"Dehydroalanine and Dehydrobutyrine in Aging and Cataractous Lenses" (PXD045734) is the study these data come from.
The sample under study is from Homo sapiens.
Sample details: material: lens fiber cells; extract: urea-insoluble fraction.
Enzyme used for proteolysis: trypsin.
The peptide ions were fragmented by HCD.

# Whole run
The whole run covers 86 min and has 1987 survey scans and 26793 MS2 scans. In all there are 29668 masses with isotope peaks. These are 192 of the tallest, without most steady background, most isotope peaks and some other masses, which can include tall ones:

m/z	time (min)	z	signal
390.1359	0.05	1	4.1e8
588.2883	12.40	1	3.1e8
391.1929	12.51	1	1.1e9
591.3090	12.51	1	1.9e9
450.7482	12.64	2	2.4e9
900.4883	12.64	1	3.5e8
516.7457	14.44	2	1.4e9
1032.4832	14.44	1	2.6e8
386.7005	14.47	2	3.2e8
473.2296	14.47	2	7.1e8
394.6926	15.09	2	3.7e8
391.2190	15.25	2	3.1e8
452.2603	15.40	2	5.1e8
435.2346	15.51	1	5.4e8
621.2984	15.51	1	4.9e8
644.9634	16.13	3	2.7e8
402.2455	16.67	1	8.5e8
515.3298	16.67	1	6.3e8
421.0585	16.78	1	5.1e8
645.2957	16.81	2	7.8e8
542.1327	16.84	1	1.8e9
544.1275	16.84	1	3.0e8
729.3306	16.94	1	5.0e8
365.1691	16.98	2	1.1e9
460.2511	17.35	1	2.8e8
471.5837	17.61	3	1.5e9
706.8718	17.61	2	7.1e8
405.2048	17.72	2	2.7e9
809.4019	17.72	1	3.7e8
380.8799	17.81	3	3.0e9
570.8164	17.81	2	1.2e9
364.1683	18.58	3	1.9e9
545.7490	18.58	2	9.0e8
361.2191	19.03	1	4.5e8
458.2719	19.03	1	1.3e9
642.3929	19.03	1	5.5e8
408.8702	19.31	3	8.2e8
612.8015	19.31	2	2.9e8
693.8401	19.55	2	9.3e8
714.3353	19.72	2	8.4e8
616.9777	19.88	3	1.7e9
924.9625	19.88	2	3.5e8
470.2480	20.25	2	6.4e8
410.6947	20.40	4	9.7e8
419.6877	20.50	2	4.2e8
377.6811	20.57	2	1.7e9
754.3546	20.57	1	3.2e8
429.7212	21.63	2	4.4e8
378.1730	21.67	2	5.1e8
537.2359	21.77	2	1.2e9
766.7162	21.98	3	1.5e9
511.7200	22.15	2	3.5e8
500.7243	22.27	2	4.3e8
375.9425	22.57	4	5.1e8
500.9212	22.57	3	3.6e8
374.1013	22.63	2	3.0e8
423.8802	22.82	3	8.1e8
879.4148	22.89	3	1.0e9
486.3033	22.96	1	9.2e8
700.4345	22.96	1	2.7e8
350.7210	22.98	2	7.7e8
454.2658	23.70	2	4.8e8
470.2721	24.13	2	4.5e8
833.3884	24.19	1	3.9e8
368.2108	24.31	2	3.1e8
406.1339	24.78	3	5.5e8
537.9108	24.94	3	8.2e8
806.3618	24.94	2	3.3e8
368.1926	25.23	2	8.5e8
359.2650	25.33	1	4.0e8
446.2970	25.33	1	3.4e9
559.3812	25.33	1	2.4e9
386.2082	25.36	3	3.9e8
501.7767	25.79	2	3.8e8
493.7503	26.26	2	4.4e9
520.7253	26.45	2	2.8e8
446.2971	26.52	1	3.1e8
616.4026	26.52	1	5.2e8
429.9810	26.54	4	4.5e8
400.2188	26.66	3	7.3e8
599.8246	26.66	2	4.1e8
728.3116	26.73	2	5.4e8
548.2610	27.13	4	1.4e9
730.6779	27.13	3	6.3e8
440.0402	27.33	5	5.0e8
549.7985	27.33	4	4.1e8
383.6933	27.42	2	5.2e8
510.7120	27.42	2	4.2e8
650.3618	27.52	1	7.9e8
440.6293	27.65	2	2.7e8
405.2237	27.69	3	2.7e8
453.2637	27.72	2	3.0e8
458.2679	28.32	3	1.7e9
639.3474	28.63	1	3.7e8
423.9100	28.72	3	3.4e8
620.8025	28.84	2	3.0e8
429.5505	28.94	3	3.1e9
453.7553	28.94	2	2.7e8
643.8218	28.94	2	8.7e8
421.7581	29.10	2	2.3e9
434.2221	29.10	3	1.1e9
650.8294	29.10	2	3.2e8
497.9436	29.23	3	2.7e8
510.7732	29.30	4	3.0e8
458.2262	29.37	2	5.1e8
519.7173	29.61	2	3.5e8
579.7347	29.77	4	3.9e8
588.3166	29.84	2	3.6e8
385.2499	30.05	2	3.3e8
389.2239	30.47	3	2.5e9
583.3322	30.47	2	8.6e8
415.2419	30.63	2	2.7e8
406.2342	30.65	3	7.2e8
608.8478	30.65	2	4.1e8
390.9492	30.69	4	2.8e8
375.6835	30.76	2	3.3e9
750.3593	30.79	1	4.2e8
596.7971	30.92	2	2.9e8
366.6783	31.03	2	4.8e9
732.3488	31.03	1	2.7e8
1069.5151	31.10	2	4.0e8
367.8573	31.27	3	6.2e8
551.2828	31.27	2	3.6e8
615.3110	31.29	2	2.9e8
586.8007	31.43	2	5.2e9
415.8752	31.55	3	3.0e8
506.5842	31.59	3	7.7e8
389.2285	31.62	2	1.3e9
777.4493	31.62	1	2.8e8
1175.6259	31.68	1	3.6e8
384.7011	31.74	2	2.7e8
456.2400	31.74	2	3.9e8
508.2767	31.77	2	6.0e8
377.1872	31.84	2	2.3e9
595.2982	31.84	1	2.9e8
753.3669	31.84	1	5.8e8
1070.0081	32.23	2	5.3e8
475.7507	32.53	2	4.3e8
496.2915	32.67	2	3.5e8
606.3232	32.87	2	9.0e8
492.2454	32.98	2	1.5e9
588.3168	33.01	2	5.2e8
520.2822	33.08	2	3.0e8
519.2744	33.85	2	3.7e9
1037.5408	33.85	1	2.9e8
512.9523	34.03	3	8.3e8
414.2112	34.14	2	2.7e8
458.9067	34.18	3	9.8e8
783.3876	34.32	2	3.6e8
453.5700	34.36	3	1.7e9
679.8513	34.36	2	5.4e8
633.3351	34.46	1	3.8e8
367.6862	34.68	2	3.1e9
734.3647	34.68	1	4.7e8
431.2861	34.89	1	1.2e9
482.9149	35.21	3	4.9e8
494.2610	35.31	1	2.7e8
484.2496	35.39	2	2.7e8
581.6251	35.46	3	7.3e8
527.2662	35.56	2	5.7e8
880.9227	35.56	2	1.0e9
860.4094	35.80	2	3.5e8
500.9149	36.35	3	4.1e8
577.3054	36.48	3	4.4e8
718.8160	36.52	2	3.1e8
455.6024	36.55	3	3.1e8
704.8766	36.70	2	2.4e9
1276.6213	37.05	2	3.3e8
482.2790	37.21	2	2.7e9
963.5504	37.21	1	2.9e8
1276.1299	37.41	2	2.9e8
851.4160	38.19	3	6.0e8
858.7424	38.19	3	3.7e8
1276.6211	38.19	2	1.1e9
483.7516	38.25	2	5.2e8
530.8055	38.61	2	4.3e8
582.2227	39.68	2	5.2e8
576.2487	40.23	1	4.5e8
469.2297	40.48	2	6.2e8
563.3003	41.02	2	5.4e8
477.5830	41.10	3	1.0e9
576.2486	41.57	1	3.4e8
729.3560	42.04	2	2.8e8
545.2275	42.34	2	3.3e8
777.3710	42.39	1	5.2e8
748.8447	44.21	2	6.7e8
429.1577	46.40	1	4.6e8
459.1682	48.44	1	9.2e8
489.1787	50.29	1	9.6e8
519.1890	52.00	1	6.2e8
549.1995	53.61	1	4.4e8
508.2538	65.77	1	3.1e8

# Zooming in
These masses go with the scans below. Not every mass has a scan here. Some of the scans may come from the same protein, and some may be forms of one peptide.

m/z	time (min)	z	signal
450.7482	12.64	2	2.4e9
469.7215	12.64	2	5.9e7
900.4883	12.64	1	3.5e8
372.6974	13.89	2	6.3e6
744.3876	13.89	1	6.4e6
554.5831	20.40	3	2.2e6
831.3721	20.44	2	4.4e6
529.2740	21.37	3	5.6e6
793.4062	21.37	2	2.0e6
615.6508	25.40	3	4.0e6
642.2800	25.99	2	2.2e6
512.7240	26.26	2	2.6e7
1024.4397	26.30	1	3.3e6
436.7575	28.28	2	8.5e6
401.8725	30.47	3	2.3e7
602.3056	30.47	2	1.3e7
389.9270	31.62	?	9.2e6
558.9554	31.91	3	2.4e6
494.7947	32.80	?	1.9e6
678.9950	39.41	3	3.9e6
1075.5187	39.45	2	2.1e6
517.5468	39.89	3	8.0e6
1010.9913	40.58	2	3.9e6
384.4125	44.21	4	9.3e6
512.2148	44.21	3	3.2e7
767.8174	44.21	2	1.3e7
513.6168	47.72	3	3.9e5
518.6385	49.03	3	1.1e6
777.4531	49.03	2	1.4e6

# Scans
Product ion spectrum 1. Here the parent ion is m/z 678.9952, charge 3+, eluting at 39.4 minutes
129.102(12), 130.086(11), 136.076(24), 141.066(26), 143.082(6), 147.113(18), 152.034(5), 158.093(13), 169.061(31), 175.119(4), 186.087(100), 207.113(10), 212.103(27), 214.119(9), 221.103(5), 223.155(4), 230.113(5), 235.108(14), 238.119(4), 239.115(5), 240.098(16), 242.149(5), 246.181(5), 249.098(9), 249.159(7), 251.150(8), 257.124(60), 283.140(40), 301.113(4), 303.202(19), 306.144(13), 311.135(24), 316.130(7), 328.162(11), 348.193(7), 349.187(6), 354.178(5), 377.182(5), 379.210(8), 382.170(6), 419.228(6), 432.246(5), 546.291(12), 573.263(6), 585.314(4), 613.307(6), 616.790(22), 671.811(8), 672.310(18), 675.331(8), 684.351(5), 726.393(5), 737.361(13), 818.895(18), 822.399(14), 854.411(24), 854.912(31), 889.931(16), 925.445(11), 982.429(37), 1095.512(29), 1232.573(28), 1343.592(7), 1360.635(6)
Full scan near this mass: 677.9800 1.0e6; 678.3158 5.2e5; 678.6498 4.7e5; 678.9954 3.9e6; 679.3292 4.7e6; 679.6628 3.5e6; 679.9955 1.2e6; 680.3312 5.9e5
Potential peptides:
1. ANAAAYLQHLC[Carbamidomethyl]FENEGVK [99%]
Interpreted peaks: 147.113 is y1 | 246.181 is y2 | 303.202 is y3 | 432.246 is y4 | 546.291 is y5 | 675.331 is y6 | 822.399 is y7 | 982.429 is y8 | 1095.512 is y9 | 1232.573 is y10 | 616.790 is y10^2 | 737.361 is y12^2 | 818.895 is y13^2 | 854.411 is y14^2 | 889.931 is y15^2 | 925.445 is y16^2 | 186.087 is b2 | 257.124 is b3 | 328.162 is b4 | 129.102 is y1-H2O | 130.086 is y1-NH3 | 169.061 is b2-NH3 | 239.115 is b3-H2O | 240.098 is b3-NH3 | 311.135 is b4-NH3 | 382.170 is b5-NH3 | 672.310 is b12-NH3^2 | 158.093 is a2 | 143.082 is internal AA | 207.113 is internal AY-CO | 214.119 is internal AAA | 223.155 is internal HL-CO | 235.108 is internal AY | 242.149 is internal LQ | 251.150 is internal HL | 301.113 is internal NEG | 306.144 is internal AAY | 348.193 is internal AYL | 377.182 is internal AAAY | 379.210 is internal LQH | 419.228 is internal AAYL | 136.076 is imm(Y) | 854.912 is y14^2 iso1

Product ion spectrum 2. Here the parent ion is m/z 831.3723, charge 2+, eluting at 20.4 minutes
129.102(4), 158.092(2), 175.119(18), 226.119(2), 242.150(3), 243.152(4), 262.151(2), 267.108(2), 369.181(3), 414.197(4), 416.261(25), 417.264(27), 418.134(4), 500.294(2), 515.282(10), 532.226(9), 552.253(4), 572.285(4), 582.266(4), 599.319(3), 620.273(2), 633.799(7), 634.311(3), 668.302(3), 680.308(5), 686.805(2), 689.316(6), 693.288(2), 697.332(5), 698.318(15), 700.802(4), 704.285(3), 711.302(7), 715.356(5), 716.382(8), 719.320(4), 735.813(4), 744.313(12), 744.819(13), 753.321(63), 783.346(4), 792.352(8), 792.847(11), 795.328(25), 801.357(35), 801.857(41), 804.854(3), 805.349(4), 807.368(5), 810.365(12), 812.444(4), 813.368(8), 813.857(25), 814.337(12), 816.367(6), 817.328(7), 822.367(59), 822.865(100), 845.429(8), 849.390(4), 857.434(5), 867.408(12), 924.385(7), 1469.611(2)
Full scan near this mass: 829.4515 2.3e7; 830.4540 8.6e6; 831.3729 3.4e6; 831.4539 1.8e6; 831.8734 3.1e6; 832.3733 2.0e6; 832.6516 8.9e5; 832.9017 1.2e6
Potential peptides:
1. HEERQDEHGFISR + a sodium ion in place of a proton (+21.982 Da) (site open) [90%]
Interpreted peaks: 175.119 is y1 | 262.151 is y2 | 716.382 is y6 | 867.408 is y7 | 633.799 is y10^2 | 698.318 is y11^2 | 267.108 is b2 | 552.253 is b4 | 680.308 is b5 | 795.328 is b6 | 700.802 is b11^2 | 744.313 is b12^2 | 158.092 is y1-NH3 | 849.390 is y7-H2O | 689.316 is y11-H2O^2 | 1469.611 is b12-H2O | 735.813 is b12-NH3^2 | 822.367 is precursor-H2O^2 | 822.865 is precursor-NH3^2 | 744.819 is b12^2 iso1

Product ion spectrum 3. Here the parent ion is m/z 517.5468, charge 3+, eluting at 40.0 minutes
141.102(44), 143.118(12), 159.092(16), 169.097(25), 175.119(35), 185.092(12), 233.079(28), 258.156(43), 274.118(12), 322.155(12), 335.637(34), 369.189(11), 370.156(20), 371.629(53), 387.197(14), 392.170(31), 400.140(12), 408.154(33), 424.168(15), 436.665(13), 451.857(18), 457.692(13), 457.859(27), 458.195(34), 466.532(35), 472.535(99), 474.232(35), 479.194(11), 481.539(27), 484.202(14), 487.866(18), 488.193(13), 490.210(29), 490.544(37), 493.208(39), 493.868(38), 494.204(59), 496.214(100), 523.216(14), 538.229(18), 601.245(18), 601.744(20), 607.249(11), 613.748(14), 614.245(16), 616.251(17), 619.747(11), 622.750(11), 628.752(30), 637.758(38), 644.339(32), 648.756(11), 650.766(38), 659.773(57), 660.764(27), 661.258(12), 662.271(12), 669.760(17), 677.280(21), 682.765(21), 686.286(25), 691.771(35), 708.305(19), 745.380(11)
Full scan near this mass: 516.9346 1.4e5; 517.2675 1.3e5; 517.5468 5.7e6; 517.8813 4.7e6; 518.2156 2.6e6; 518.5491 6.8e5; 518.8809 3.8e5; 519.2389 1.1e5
Potential peptides: no confident match

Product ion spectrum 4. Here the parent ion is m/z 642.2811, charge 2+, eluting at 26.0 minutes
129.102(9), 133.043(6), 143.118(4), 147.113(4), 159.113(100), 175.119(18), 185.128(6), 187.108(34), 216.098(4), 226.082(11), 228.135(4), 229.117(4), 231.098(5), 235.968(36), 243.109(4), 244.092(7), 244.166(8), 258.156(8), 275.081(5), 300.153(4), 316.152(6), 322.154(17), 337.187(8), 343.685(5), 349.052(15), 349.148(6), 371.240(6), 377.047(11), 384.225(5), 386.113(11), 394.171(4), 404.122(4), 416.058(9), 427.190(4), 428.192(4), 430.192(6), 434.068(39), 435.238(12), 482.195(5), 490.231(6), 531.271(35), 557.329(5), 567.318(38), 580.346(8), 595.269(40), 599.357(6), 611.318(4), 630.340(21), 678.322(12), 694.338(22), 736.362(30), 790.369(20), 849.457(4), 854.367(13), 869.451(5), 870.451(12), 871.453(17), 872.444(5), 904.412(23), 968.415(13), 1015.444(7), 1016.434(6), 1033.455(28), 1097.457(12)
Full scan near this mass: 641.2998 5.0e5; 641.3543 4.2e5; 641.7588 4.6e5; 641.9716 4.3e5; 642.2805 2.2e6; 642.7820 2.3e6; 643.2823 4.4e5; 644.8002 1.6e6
Potential peptides:
1. SVENC[Carbamidomethyl]VC[Carbamidomethyl]IM[Oxidation]R [99%]
Interpreted peaks: 175.119 is y1 | 322.154 is y2 | 435.238 is y3 | 595.269 is y4 | 694.338 is y5 | 854.367 is y6 | 968.415 is y7 | 1097.457 is y8 | 187.108 is b2 | 316.152 is b3 | 430.192 is b4 | 258.156 is y2-CH4SO | 371.240 is y3-CH4SO | 531.271 is y4-CH4SO | 630.340 is y5-CH4SO | 790.369 is y6-CH4SO | 904.412 is y7-CH4SO | 1033.455 is y8-CH4SO | 159.113 is a2 | 386.113 is internal ENC[Carbamidomethyl]-H2O | 404.122 is internal ENC[Carbamidomethyl] | 133.043 is imm(C(cam))

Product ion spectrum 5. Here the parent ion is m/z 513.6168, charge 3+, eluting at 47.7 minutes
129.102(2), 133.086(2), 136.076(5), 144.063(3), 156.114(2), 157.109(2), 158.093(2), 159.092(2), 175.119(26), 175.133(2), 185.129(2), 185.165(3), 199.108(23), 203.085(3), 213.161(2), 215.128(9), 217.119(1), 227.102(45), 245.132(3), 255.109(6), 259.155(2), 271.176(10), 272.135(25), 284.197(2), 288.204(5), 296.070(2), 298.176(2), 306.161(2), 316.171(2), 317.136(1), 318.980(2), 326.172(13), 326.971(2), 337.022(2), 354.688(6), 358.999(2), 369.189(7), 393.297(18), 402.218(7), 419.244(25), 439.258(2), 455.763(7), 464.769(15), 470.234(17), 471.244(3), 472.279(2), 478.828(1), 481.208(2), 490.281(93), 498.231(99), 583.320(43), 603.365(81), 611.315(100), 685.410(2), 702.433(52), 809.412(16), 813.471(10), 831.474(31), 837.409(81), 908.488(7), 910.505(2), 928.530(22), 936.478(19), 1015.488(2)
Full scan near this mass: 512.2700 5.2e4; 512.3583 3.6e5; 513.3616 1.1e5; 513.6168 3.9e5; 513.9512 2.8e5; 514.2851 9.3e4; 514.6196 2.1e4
Potential peptides:
1. RDPELPEVLAMLR [99%]
Interpreted peaks: 175.119 is y1 | 288.204 is y2 | 419.244 is y3 | 490.281 is y4 | 603.365 is y5 | 702.433 is y6 | 831.474 is y7 | 928.530 is y8 | 464.769 is y8^2 | 272.135 is b2 | 369.189 is b3 | 498.231 is b4 | 611.315 is b5 | 306.161 is b5^2 | 354.688 is b6^2 | 837.409 is b7 | 936.478 is b8 | 157.109 is y1-H2O | 158.093 is y1-NH3 | 271.176 is y2-NH3 | 402.218 is y3-NH3 | 685.410 is y6-NH3 | 813.471 is y7-H2O | 455.763 is y8-H2O^2 | 255.109 is b2-NH3 | 481.208 is b4-NH3 | 470.234 is a4 | 583.320 is a5 | 809.412 is a7 | 908.488 is a8 | 185.129 is internal LA | 185.165 is internal VL-CO | 199.108 is internal PE-CO | 203.085 is internal AM | 213.161 is internal VL | 227.102 is internal PE | 245.132 is internal ML | 284.197 is internal VLA | 316.171 is internal LAM | 326.172 is internal PEV | 439.258 is internal LPEV

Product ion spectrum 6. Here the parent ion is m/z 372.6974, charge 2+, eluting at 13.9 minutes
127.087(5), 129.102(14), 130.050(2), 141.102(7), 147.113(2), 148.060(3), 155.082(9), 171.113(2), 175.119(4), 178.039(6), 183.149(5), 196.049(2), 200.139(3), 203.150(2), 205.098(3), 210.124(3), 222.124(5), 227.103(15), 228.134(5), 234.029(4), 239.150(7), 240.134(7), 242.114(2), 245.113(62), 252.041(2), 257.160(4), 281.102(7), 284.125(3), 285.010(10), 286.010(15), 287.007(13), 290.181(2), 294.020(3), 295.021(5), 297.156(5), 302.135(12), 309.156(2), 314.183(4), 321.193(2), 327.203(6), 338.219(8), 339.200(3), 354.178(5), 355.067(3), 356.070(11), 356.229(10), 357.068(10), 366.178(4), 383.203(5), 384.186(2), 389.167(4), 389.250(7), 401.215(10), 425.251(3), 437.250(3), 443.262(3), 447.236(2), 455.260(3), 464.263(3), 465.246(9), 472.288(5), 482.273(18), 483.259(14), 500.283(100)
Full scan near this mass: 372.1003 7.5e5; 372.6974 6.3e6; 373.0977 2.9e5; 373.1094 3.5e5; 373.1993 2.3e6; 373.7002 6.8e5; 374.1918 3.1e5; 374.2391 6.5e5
Potential peptides:
1. KQVSGPE [98%]
Interpreted peaks: 148.060 is y1 | 245.113 is y2 | 302.135 is y3 | 389.167 is y4 | 257.160 is b2 | 356.229 is b3 | 443.262 is b4 | 500.283 is b5 | 130.050 is y1-H2O | 227.103 is y2-H2O | 284.125 is y3-H2O | 239.150 is b2-H2O | 240.134 is b2-NH3 | 338.219 is b3-H2O | 339.200 is b3-NH3 | 425.251 is b4-H2O | 482.273 is b5-H2O | 483.259 is b5-NH3 | 472.288 is a5 | 127.087 is internal GP-CO | 155.082 is internal GP | 200.139 is internal QV-CO | 228.134 is internal QV | 242.114 is internal SGP

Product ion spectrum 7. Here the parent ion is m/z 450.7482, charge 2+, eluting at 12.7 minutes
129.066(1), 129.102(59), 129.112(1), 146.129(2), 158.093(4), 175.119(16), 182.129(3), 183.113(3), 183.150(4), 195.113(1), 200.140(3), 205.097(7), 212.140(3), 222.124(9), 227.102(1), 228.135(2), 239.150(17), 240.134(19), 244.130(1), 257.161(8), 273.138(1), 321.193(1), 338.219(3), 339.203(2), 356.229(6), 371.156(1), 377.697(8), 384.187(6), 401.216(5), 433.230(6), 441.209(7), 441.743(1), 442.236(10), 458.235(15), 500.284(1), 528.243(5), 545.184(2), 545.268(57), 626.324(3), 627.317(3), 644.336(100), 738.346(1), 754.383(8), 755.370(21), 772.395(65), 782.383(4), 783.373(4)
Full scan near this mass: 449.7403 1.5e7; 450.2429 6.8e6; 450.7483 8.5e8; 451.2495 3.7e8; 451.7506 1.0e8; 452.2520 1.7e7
Against scan 6, the neutral mass is about 156.10 Da heavier. Recurring here: that scan's b2, b3 and b5. Shifted by that mass: that scan's y2 to 401.216 (y3 here), y3 to 458.235 (y4 here), y4 to 545.268 (y5 here).
Potential peptides:
1. KQVSGPER [99%]
Interpreted peaks: 175.119 is y1 | 401.216 is y3 | 458.235 is y4 | 545.268 is y5 | 273.138 is y5^2 | 644.336 is y6 | 772.395 is y7 | 257.161 is b2 | 356.229 is b3 | 500.284 is b5 | 158.093 is y1-NH3 | 384.187 is y3-NH3 | 441.209 is y4-NH3 | 528.243 is y5-NH3 | 626.324 is y6-H2O | 754.383 is y7-H2O | 755.370 is y7-NH3 | 377.697 is y7-H2O^2 | 239.150 is b2-H2O | 240.134 is b2-NH3 | 338.219 is b3-H2O | 339.203 is b3-NH3 | 441.743 is precursor-H2O^2 | 442.236 is precursor-NH3^2 | 200.140 is internal QV-CO | 227.102 is internal PE | 228.135 is internal QV | 244.130 is internal VSG | 371.156 is internal SGPE | 129.112 is imm(R)

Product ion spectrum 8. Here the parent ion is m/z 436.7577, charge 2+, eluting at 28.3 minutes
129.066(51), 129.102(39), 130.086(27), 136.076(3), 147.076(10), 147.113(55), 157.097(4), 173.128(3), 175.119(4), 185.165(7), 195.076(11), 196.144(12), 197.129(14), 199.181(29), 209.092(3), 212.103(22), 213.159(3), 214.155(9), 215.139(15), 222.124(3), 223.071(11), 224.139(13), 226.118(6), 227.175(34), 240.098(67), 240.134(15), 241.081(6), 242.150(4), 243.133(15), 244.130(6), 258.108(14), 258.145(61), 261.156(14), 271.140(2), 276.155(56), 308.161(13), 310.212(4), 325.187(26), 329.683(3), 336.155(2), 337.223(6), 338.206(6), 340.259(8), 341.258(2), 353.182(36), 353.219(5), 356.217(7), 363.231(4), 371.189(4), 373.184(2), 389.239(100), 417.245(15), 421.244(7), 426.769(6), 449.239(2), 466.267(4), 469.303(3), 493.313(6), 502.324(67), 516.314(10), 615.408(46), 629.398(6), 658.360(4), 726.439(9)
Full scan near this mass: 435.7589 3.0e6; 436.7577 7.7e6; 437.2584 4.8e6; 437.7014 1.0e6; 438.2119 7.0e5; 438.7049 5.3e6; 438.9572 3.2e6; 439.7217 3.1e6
Potential peptides:
1. EQIILEK [99%]
Interpreted peaks: 147.113 is y1 | 276.155 is y2 | 389.239 is y3 | 502.324 is y4 | 615.408 is y5 | 258.108 is b2 | 371.189 is b3 | 129.102 is y1-H2O | 130.086 is y1-NH3 | 258.145 is y2-H2O | 726.439 is y6-NH3 | 363.231 is y6-H2O^2 | 240.098 is b2-H2O | 241.081 is b2-NH3 | 353.182 is b3-H2O | 466.267 is b4-H2O | 199.181 is internal II-CO | 214.155 is internal QI-CO | 215.139 is internal LE-CO | 227.175 is internal II | 242.150 is internal QI | 243.133 is internal LE | 338.206 is internal ILE-H2O | 340.259 is internal IIL | 356.217 is internal ILE | 469.303 is internal IILE

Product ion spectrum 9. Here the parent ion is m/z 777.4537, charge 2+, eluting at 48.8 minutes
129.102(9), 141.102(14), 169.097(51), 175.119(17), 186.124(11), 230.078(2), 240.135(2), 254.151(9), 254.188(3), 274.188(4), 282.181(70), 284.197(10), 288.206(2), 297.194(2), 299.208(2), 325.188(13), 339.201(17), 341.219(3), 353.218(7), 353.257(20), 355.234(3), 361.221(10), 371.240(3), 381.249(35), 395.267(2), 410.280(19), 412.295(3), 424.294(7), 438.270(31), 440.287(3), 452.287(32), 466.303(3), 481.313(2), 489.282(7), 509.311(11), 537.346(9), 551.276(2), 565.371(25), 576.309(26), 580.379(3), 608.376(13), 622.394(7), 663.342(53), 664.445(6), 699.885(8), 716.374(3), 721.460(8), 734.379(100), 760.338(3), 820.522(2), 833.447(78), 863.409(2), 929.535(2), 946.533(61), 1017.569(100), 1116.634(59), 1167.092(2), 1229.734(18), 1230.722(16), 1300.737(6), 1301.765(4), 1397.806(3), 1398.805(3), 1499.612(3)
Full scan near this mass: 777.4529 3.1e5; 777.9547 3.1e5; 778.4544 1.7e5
Potential peptides:
1. GVPALVALVASSQSVR [99%]
Interpreted peaks: 175.119 is y1 | 274.188 is y2 | 361.221 is y3 | 489.282 is y4 | 576.309 is y5 | 663.342 is y6 | 734.379 is y7 | 833.447 is y8 | 946.533 is y9 | 1017.569 is y10 | 1116.634 is y11 | 1229.734 is y12 | 1397.806 is y14 | 254.151 is b3 | 325.188 is b4 | 438.270 is b5 | 537.346 is b6 | 608.376 is b7 | 721.460 is b8 | 820.522 is b9 | 716.374 is y7-H2O | 129.102 is a2 | 297.194 is a4 | 580.379 is a7 | 141.102 is internal PA-CO | 169.097 is internal PA | 282.181 is internal PAL | 284.197 is internal ALV | 355.234 is internal ALVA | 381.249 is internal VPAL | 452.287 is internal PALVA | 565.371 is internal PALVAL | 1398.805 is y14 iso1

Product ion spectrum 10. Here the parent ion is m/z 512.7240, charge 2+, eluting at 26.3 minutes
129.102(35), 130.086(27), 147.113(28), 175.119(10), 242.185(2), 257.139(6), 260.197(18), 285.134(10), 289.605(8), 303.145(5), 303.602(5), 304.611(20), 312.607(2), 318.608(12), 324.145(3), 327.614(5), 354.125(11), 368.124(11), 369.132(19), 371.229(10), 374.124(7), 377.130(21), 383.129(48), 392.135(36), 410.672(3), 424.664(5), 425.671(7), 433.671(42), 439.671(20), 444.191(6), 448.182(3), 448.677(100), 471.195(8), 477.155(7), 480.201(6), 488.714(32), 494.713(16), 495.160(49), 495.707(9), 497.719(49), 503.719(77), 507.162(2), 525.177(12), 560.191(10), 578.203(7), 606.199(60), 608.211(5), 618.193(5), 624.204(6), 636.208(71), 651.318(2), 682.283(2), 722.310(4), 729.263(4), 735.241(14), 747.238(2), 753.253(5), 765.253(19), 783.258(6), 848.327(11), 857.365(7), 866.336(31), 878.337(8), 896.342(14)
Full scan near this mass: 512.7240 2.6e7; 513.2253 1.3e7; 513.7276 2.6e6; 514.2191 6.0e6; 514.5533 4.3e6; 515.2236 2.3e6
Potential peptides:
1. HFSPEELK with a calcium ion in place of two protons (+37.947 Da); the site is not settled [90%]
Interpreted peaks: 147.113 is y1 | 260.197 is y2 | 444.191 is y7^2 | 285.134 is b2 | 636.208 is b5 | 318.608 is b5^2 | 765.253 is b6 | 383.129 is b6^2 | 878.337 is b7 | 439.671 is b7^2 | 129.102 is y1-H2O | 130.086 is y1-NH3 | 242.185 is y2-H2O | 371.229 is y3-H2O | 722.310 is y6-H2O | 618.193 is b5-H2O | 747.238 is b6-H2O | 374.124 is b6-H2O^2 | 257.139 is a2 | 608.211 is a5 | 503.719 is precursor-H2O^2

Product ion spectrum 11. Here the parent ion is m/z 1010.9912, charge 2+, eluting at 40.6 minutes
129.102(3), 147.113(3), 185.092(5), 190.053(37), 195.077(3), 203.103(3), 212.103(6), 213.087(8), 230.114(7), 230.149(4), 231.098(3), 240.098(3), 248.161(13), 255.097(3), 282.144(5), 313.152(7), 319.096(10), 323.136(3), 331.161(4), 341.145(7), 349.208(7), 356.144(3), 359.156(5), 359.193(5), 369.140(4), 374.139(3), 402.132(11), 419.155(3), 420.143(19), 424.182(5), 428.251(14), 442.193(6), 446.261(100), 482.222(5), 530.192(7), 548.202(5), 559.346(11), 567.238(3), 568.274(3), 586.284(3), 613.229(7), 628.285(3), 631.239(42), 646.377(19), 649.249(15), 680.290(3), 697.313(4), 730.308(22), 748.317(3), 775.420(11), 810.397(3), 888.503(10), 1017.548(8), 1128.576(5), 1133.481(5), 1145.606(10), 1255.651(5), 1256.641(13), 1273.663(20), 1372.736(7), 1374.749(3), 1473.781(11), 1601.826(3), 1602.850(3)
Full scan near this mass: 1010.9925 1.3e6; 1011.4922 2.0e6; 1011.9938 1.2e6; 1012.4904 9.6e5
Potential peptides:
1. M[Oxidation]AEAELHKERLQAIAEK with a calcium ion in place of two protons (+37.947 Da); the site is not settled [40%]
2. none of these [60%]
Interpreted peaks: 147.113 is y1 | 697.313 is y6 | 810.397 is y7 | 1473.781 is y12 | 1602.850 is y13 | 419.155 is b4 | 548.202 is b5 | 129.102 is y1-H2O | 680.290 is y6-NH3 | 530.192 is b5-H2O

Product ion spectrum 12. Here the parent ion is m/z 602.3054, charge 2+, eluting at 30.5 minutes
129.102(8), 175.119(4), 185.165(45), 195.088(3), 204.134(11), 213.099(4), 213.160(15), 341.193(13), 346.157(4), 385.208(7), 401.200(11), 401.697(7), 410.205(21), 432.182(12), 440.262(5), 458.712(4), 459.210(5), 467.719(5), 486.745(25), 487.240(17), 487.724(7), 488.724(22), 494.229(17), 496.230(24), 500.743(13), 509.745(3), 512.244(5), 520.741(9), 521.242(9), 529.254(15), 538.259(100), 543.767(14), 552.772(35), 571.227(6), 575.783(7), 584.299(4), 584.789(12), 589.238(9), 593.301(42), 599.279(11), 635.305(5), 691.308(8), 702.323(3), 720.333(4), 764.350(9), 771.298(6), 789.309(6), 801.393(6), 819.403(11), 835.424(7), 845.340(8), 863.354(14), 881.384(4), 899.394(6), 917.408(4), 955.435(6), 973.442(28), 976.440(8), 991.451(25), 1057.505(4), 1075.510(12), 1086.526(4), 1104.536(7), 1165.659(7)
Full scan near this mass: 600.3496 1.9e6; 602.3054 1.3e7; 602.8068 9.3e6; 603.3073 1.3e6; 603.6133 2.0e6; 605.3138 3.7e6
Potential peptides:
1. VLGDVIEVHGK with a calcium ion in place of two protons (+37.947 Da); the site is not settled [90%]
Interpreted peaks: 204.134 is y2 | 341.193 is y3 | 440.262 is y4 | 720.333 is y6 | 819.403 is y7 | 410.205 is y7^2 | 467.719 is y8^2 | 991.451 is y9 | 496.230 is y9^2 | 1104.536 is y10 | 552.772 is y10^2 | 213.160 is b2 | 385.208 is b4 | 764.350 is b7 | 500.743 is b9^2 | 1057.505 is b10 | 529.254 is b10^2 | 129.102 is y1-H2O | 589.238 is y5-H2O | 702.323 is y6-H2O | 801.393 is y7-H2O | 401.200 is y7-H2O^2 | 401.697 is y7-NH3^2 | 917.408 is y8-NH3 | 458.712 is y8-H2O^2 | 459.210 is y8-NH3^2 | 973.442 is y9-H2O | 1086.526 is y10-H2O | 543.767 is y10-H2O^2 | 185.165 is a2 | 593.301 is precursor-H2O^2 | 195.088 is internal HG

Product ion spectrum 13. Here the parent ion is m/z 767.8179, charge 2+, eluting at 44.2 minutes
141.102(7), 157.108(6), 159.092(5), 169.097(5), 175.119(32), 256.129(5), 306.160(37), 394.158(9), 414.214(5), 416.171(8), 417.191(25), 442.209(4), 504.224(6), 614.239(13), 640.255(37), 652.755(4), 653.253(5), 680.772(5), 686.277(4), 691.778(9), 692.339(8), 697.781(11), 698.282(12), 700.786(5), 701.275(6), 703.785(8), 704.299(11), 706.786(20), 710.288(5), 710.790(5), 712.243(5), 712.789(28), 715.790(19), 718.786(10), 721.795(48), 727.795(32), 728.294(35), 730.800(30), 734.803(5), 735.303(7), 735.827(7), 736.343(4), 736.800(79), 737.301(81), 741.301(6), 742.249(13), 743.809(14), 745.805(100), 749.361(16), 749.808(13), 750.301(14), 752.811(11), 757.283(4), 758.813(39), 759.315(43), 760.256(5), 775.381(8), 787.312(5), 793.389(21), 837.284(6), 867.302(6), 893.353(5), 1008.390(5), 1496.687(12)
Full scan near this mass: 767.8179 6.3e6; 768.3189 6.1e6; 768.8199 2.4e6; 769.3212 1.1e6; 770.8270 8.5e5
Potential peptides:
1. APSWFDTGLSEMR + a calcium ion in place of two protons (+37.947 Da) (site open) [90%]
Interpreted peaks: 175.119 is y1 | 306.160 is y2 | 692.339 is y6 | 793.389 is y7 | 640.255 is y10^2 | 169.097 is b2 | 256.129 is b3 | 442.209 is b4 | 742.249 is b6 | 157.108 is y1-H2O | 417.191 is y3-H2O | 504.224 is y4-H2O | 775.381 is y7-H2O | 141.102 is a2 | 414.214 is a4 | 758.813 is precursor-H2O^2 | 159.092 is imm(W) | 759.315 is precursor-H2O^2 iso1

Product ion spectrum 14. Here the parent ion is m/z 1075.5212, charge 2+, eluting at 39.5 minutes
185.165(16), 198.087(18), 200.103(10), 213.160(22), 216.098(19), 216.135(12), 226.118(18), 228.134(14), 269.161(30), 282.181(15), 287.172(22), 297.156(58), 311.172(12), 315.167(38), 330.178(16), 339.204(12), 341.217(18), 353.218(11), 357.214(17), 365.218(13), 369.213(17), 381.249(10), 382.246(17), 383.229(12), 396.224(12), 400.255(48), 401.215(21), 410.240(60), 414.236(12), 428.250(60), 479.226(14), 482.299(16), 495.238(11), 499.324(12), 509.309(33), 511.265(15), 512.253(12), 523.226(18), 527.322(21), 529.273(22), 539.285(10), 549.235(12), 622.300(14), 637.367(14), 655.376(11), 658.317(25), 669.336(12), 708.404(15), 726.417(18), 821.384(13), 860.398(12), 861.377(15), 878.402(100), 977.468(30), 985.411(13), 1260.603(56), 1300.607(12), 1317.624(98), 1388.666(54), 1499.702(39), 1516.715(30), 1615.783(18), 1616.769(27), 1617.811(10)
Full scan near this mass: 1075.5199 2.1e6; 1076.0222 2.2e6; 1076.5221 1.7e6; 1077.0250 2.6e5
Potential peptides:
1. VAASNIVQM[Oxidation]KDDHDKM[Carbamidomethyl]FK [15%]
2. VAASNIVQM[Oxidation]KDDH[Carbamidomethyl]DKMFK [10%]
3. VAASNIVQM[Oxidation]KDDHDK[Carbamidomethyl]MFK [5%]
4. none of these [70%]
The fragments leave the site open.
Interpreted peaks under the best match: 977.468 is y7 | 655.376 is b7 | 311.172 is b4-H2O | 539.285 is b6-NH3 | 637.367 is b7-H2O

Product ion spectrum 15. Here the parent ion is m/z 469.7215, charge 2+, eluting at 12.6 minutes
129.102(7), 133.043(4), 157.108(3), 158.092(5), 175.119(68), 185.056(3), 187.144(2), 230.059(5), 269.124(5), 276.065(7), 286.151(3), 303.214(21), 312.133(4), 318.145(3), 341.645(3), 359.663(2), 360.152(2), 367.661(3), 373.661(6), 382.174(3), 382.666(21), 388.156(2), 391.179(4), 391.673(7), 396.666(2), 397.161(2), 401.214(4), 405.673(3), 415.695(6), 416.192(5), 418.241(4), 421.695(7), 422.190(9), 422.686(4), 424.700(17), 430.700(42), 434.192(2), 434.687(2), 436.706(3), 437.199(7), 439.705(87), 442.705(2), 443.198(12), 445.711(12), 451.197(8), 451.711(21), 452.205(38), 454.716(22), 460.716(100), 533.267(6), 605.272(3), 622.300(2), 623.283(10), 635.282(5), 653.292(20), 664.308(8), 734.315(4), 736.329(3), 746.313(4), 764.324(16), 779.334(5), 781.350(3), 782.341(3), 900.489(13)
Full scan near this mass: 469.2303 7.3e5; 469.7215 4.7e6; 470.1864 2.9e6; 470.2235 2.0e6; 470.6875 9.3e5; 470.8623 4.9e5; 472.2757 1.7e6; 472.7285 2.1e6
Potential peptides: not identified

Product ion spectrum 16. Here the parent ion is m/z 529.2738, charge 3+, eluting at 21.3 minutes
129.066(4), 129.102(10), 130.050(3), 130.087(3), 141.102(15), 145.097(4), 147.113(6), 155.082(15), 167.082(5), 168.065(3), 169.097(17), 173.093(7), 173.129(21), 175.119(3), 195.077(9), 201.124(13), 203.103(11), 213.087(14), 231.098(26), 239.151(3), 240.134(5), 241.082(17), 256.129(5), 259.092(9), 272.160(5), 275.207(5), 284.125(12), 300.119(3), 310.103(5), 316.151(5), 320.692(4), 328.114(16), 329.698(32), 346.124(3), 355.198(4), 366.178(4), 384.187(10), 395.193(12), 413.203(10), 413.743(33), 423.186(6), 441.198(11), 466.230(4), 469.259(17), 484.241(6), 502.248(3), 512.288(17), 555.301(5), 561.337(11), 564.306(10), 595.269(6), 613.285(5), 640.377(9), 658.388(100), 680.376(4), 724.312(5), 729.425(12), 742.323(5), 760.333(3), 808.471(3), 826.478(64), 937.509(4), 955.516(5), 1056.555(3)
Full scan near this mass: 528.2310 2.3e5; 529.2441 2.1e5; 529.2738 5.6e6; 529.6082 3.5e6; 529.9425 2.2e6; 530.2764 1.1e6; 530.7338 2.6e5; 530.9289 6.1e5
Potential peptides:
1. EESLATEPAPGTQKK [99%]
Interpreted peaks: 147.113 is y1 | 275.207 is y2 | 561.337 is y5 | 658.388 is y6 | 329.698 is y6^2 | 729.425 is y7 | 826.478 is y8 | 413.743 is y8^2 | 955.516 is y9 | 564.306 is y11^2 | 259.092 is b2 | 346.124 is b3 | 760.333 is b7 | 129.102 is y1-H2O | 130.087 is y1-NH3 | 640.377 is y6-H2O | 320.692 is y6-H2O^2 | 808.471 is y8-H2O | 937.509 is y9-H2O | 469.259 is y9-H2O^2 | 555.301 is y11-H2O^2 | 241.082 is b2-H2O | 328.114 is b3-H2O | 441.198 is b4-H2O | 613.285 is b6-H2O | 742.323 is b7-H2O | 231.098 is a2 | 141.102 is internal PA-CO | 145.097 is internal AT-CO | 155.082 is internal PG | 169.097 is internal PA | 173.093 is internal AT | 173.129 is internal SL-CO | 201.124 is internal SL | 256.129 is internal PGT | 272.160 is internal SLA | 384.187 is internal PGTQ | 395.193 is internal EPAP

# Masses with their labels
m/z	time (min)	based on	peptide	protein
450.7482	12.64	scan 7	KQVSGPER	CRYAB
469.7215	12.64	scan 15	unassigned	-
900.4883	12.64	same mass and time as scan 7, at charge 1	KQVSGPER	CRYAB
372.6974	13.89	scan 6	KQVSGPE	CRYAB
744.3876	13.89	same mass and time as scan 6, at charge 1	KQVSGPE	CRYAB
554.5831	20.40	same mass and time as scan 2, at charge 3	HEERQDEHGFISR + a sodium ion in place of a proton (+21.982 Da) (site open)	CRYAB
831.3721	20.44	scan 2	HEERQDEHGFISR, carrying a sodium ion in place of a proton (+21.982 Da) at an undetermined site	CRYAB
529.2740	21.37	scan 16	EESLATEPAPGTQKK	PALM2AKAP2 (or a close relative)
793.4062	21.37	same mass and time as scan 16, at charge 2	EESLATEPAPGTQKK	PALM2AKAP2 (or a close relative)
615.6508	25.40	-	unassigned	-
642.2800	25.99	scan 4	SVENC[Carbamidomethyl]VC[Carbamidomethyl]IM[Oxidation]R	ARVCF
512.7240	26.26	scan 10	HFSPEELK with a calcium ion in place of two protons (+37.947 Da); the site is not settled	CRYAB
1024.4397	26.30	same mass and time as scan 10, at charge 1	HFSPEELK and a calcium ion in place of two protons (+37.947 Da), position not fixed by the fragments	CRYAB
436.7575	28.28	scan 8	EQIILEK	PALM2AKAP2 (or a close relative)
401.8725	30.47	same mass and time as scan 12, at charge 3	VLGDVIEVHGK + a calcium ion in place of two protons (+37.947 Da) (site open)	CRYAB
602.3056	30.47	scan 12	VLGDVIEVHGK with a calcium ion in place of two protons (+37.947 Da); the site is not settled	CRYAB
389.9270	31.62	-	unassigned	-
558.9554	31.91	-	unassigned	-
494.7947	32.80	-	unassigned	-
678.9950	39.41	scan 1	ANAAAYLQHLC[Carbamidomethyl]FENEGVK	ARVCF
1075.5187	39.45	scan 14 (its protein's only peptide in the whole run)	VAASNIVQM[Oxidation]KDDHDKM[Carbamidomethyl]FK (only a guess)	PSMB2, if the peptide is right (rests on one peptide)
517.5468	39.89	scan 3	unassigned	-
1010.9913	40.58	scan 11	M[Oxidation]AEAELHKERLQAIAEK + a calcium ion in place of two protons (+37.947 Da) (site open) (only a guess)	PALM2AKAP2 (or a close relative), if the peptide is right
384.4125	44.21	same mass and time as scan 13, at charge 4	APSWFDTGLSEMR + a calcium ion in place of two protons (+37.947 Da) (site open)	CRYAB
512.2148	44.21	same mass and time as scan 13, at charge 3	APSWFDTGLSEMR, carrying a calcium ion in place of two protons (+37.947 Da) at an undetermined site	CRYAB
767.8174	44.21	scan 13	APSWFDTGLSEMR + a calcium ion in place of two protons (+37.947 Da) (site open)	CRYAB
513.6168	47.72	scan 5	RDPELPEVLAMLR	ARVCF
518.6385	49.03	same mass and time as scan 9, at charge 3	GVPALVALVASSQSVR	ARVCF
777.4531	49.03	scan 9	GVPALVALVASSQSVR	ARVCF

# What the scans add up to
- Scans 1, 4, 5 and 9: 4 peptides of Splicing regulator ARVCF (ARVCF, O00192). These scans cover residues 356-368, 376-393, 567-576 and 802-817 of its 962 residues.
- Scans 2, 6, 7, 10, 12 and 13: 6 peptides of Alpha-crystallin B chain (CRYAB, P02511). These scans cover residues 57-69, 83-90, 93-116 and 150-157 of its 175 residues.
- Scans 8 and 16: 2 peptides of Isoform 6 of PALM2-AKAP2 fusion protein (PALM2AKAP2, Q9Y2D5-8). These scans cover residues 105-111 and 388-402 of its 411 residues. Each could also come from a close relative. Scan 11 may belong here too.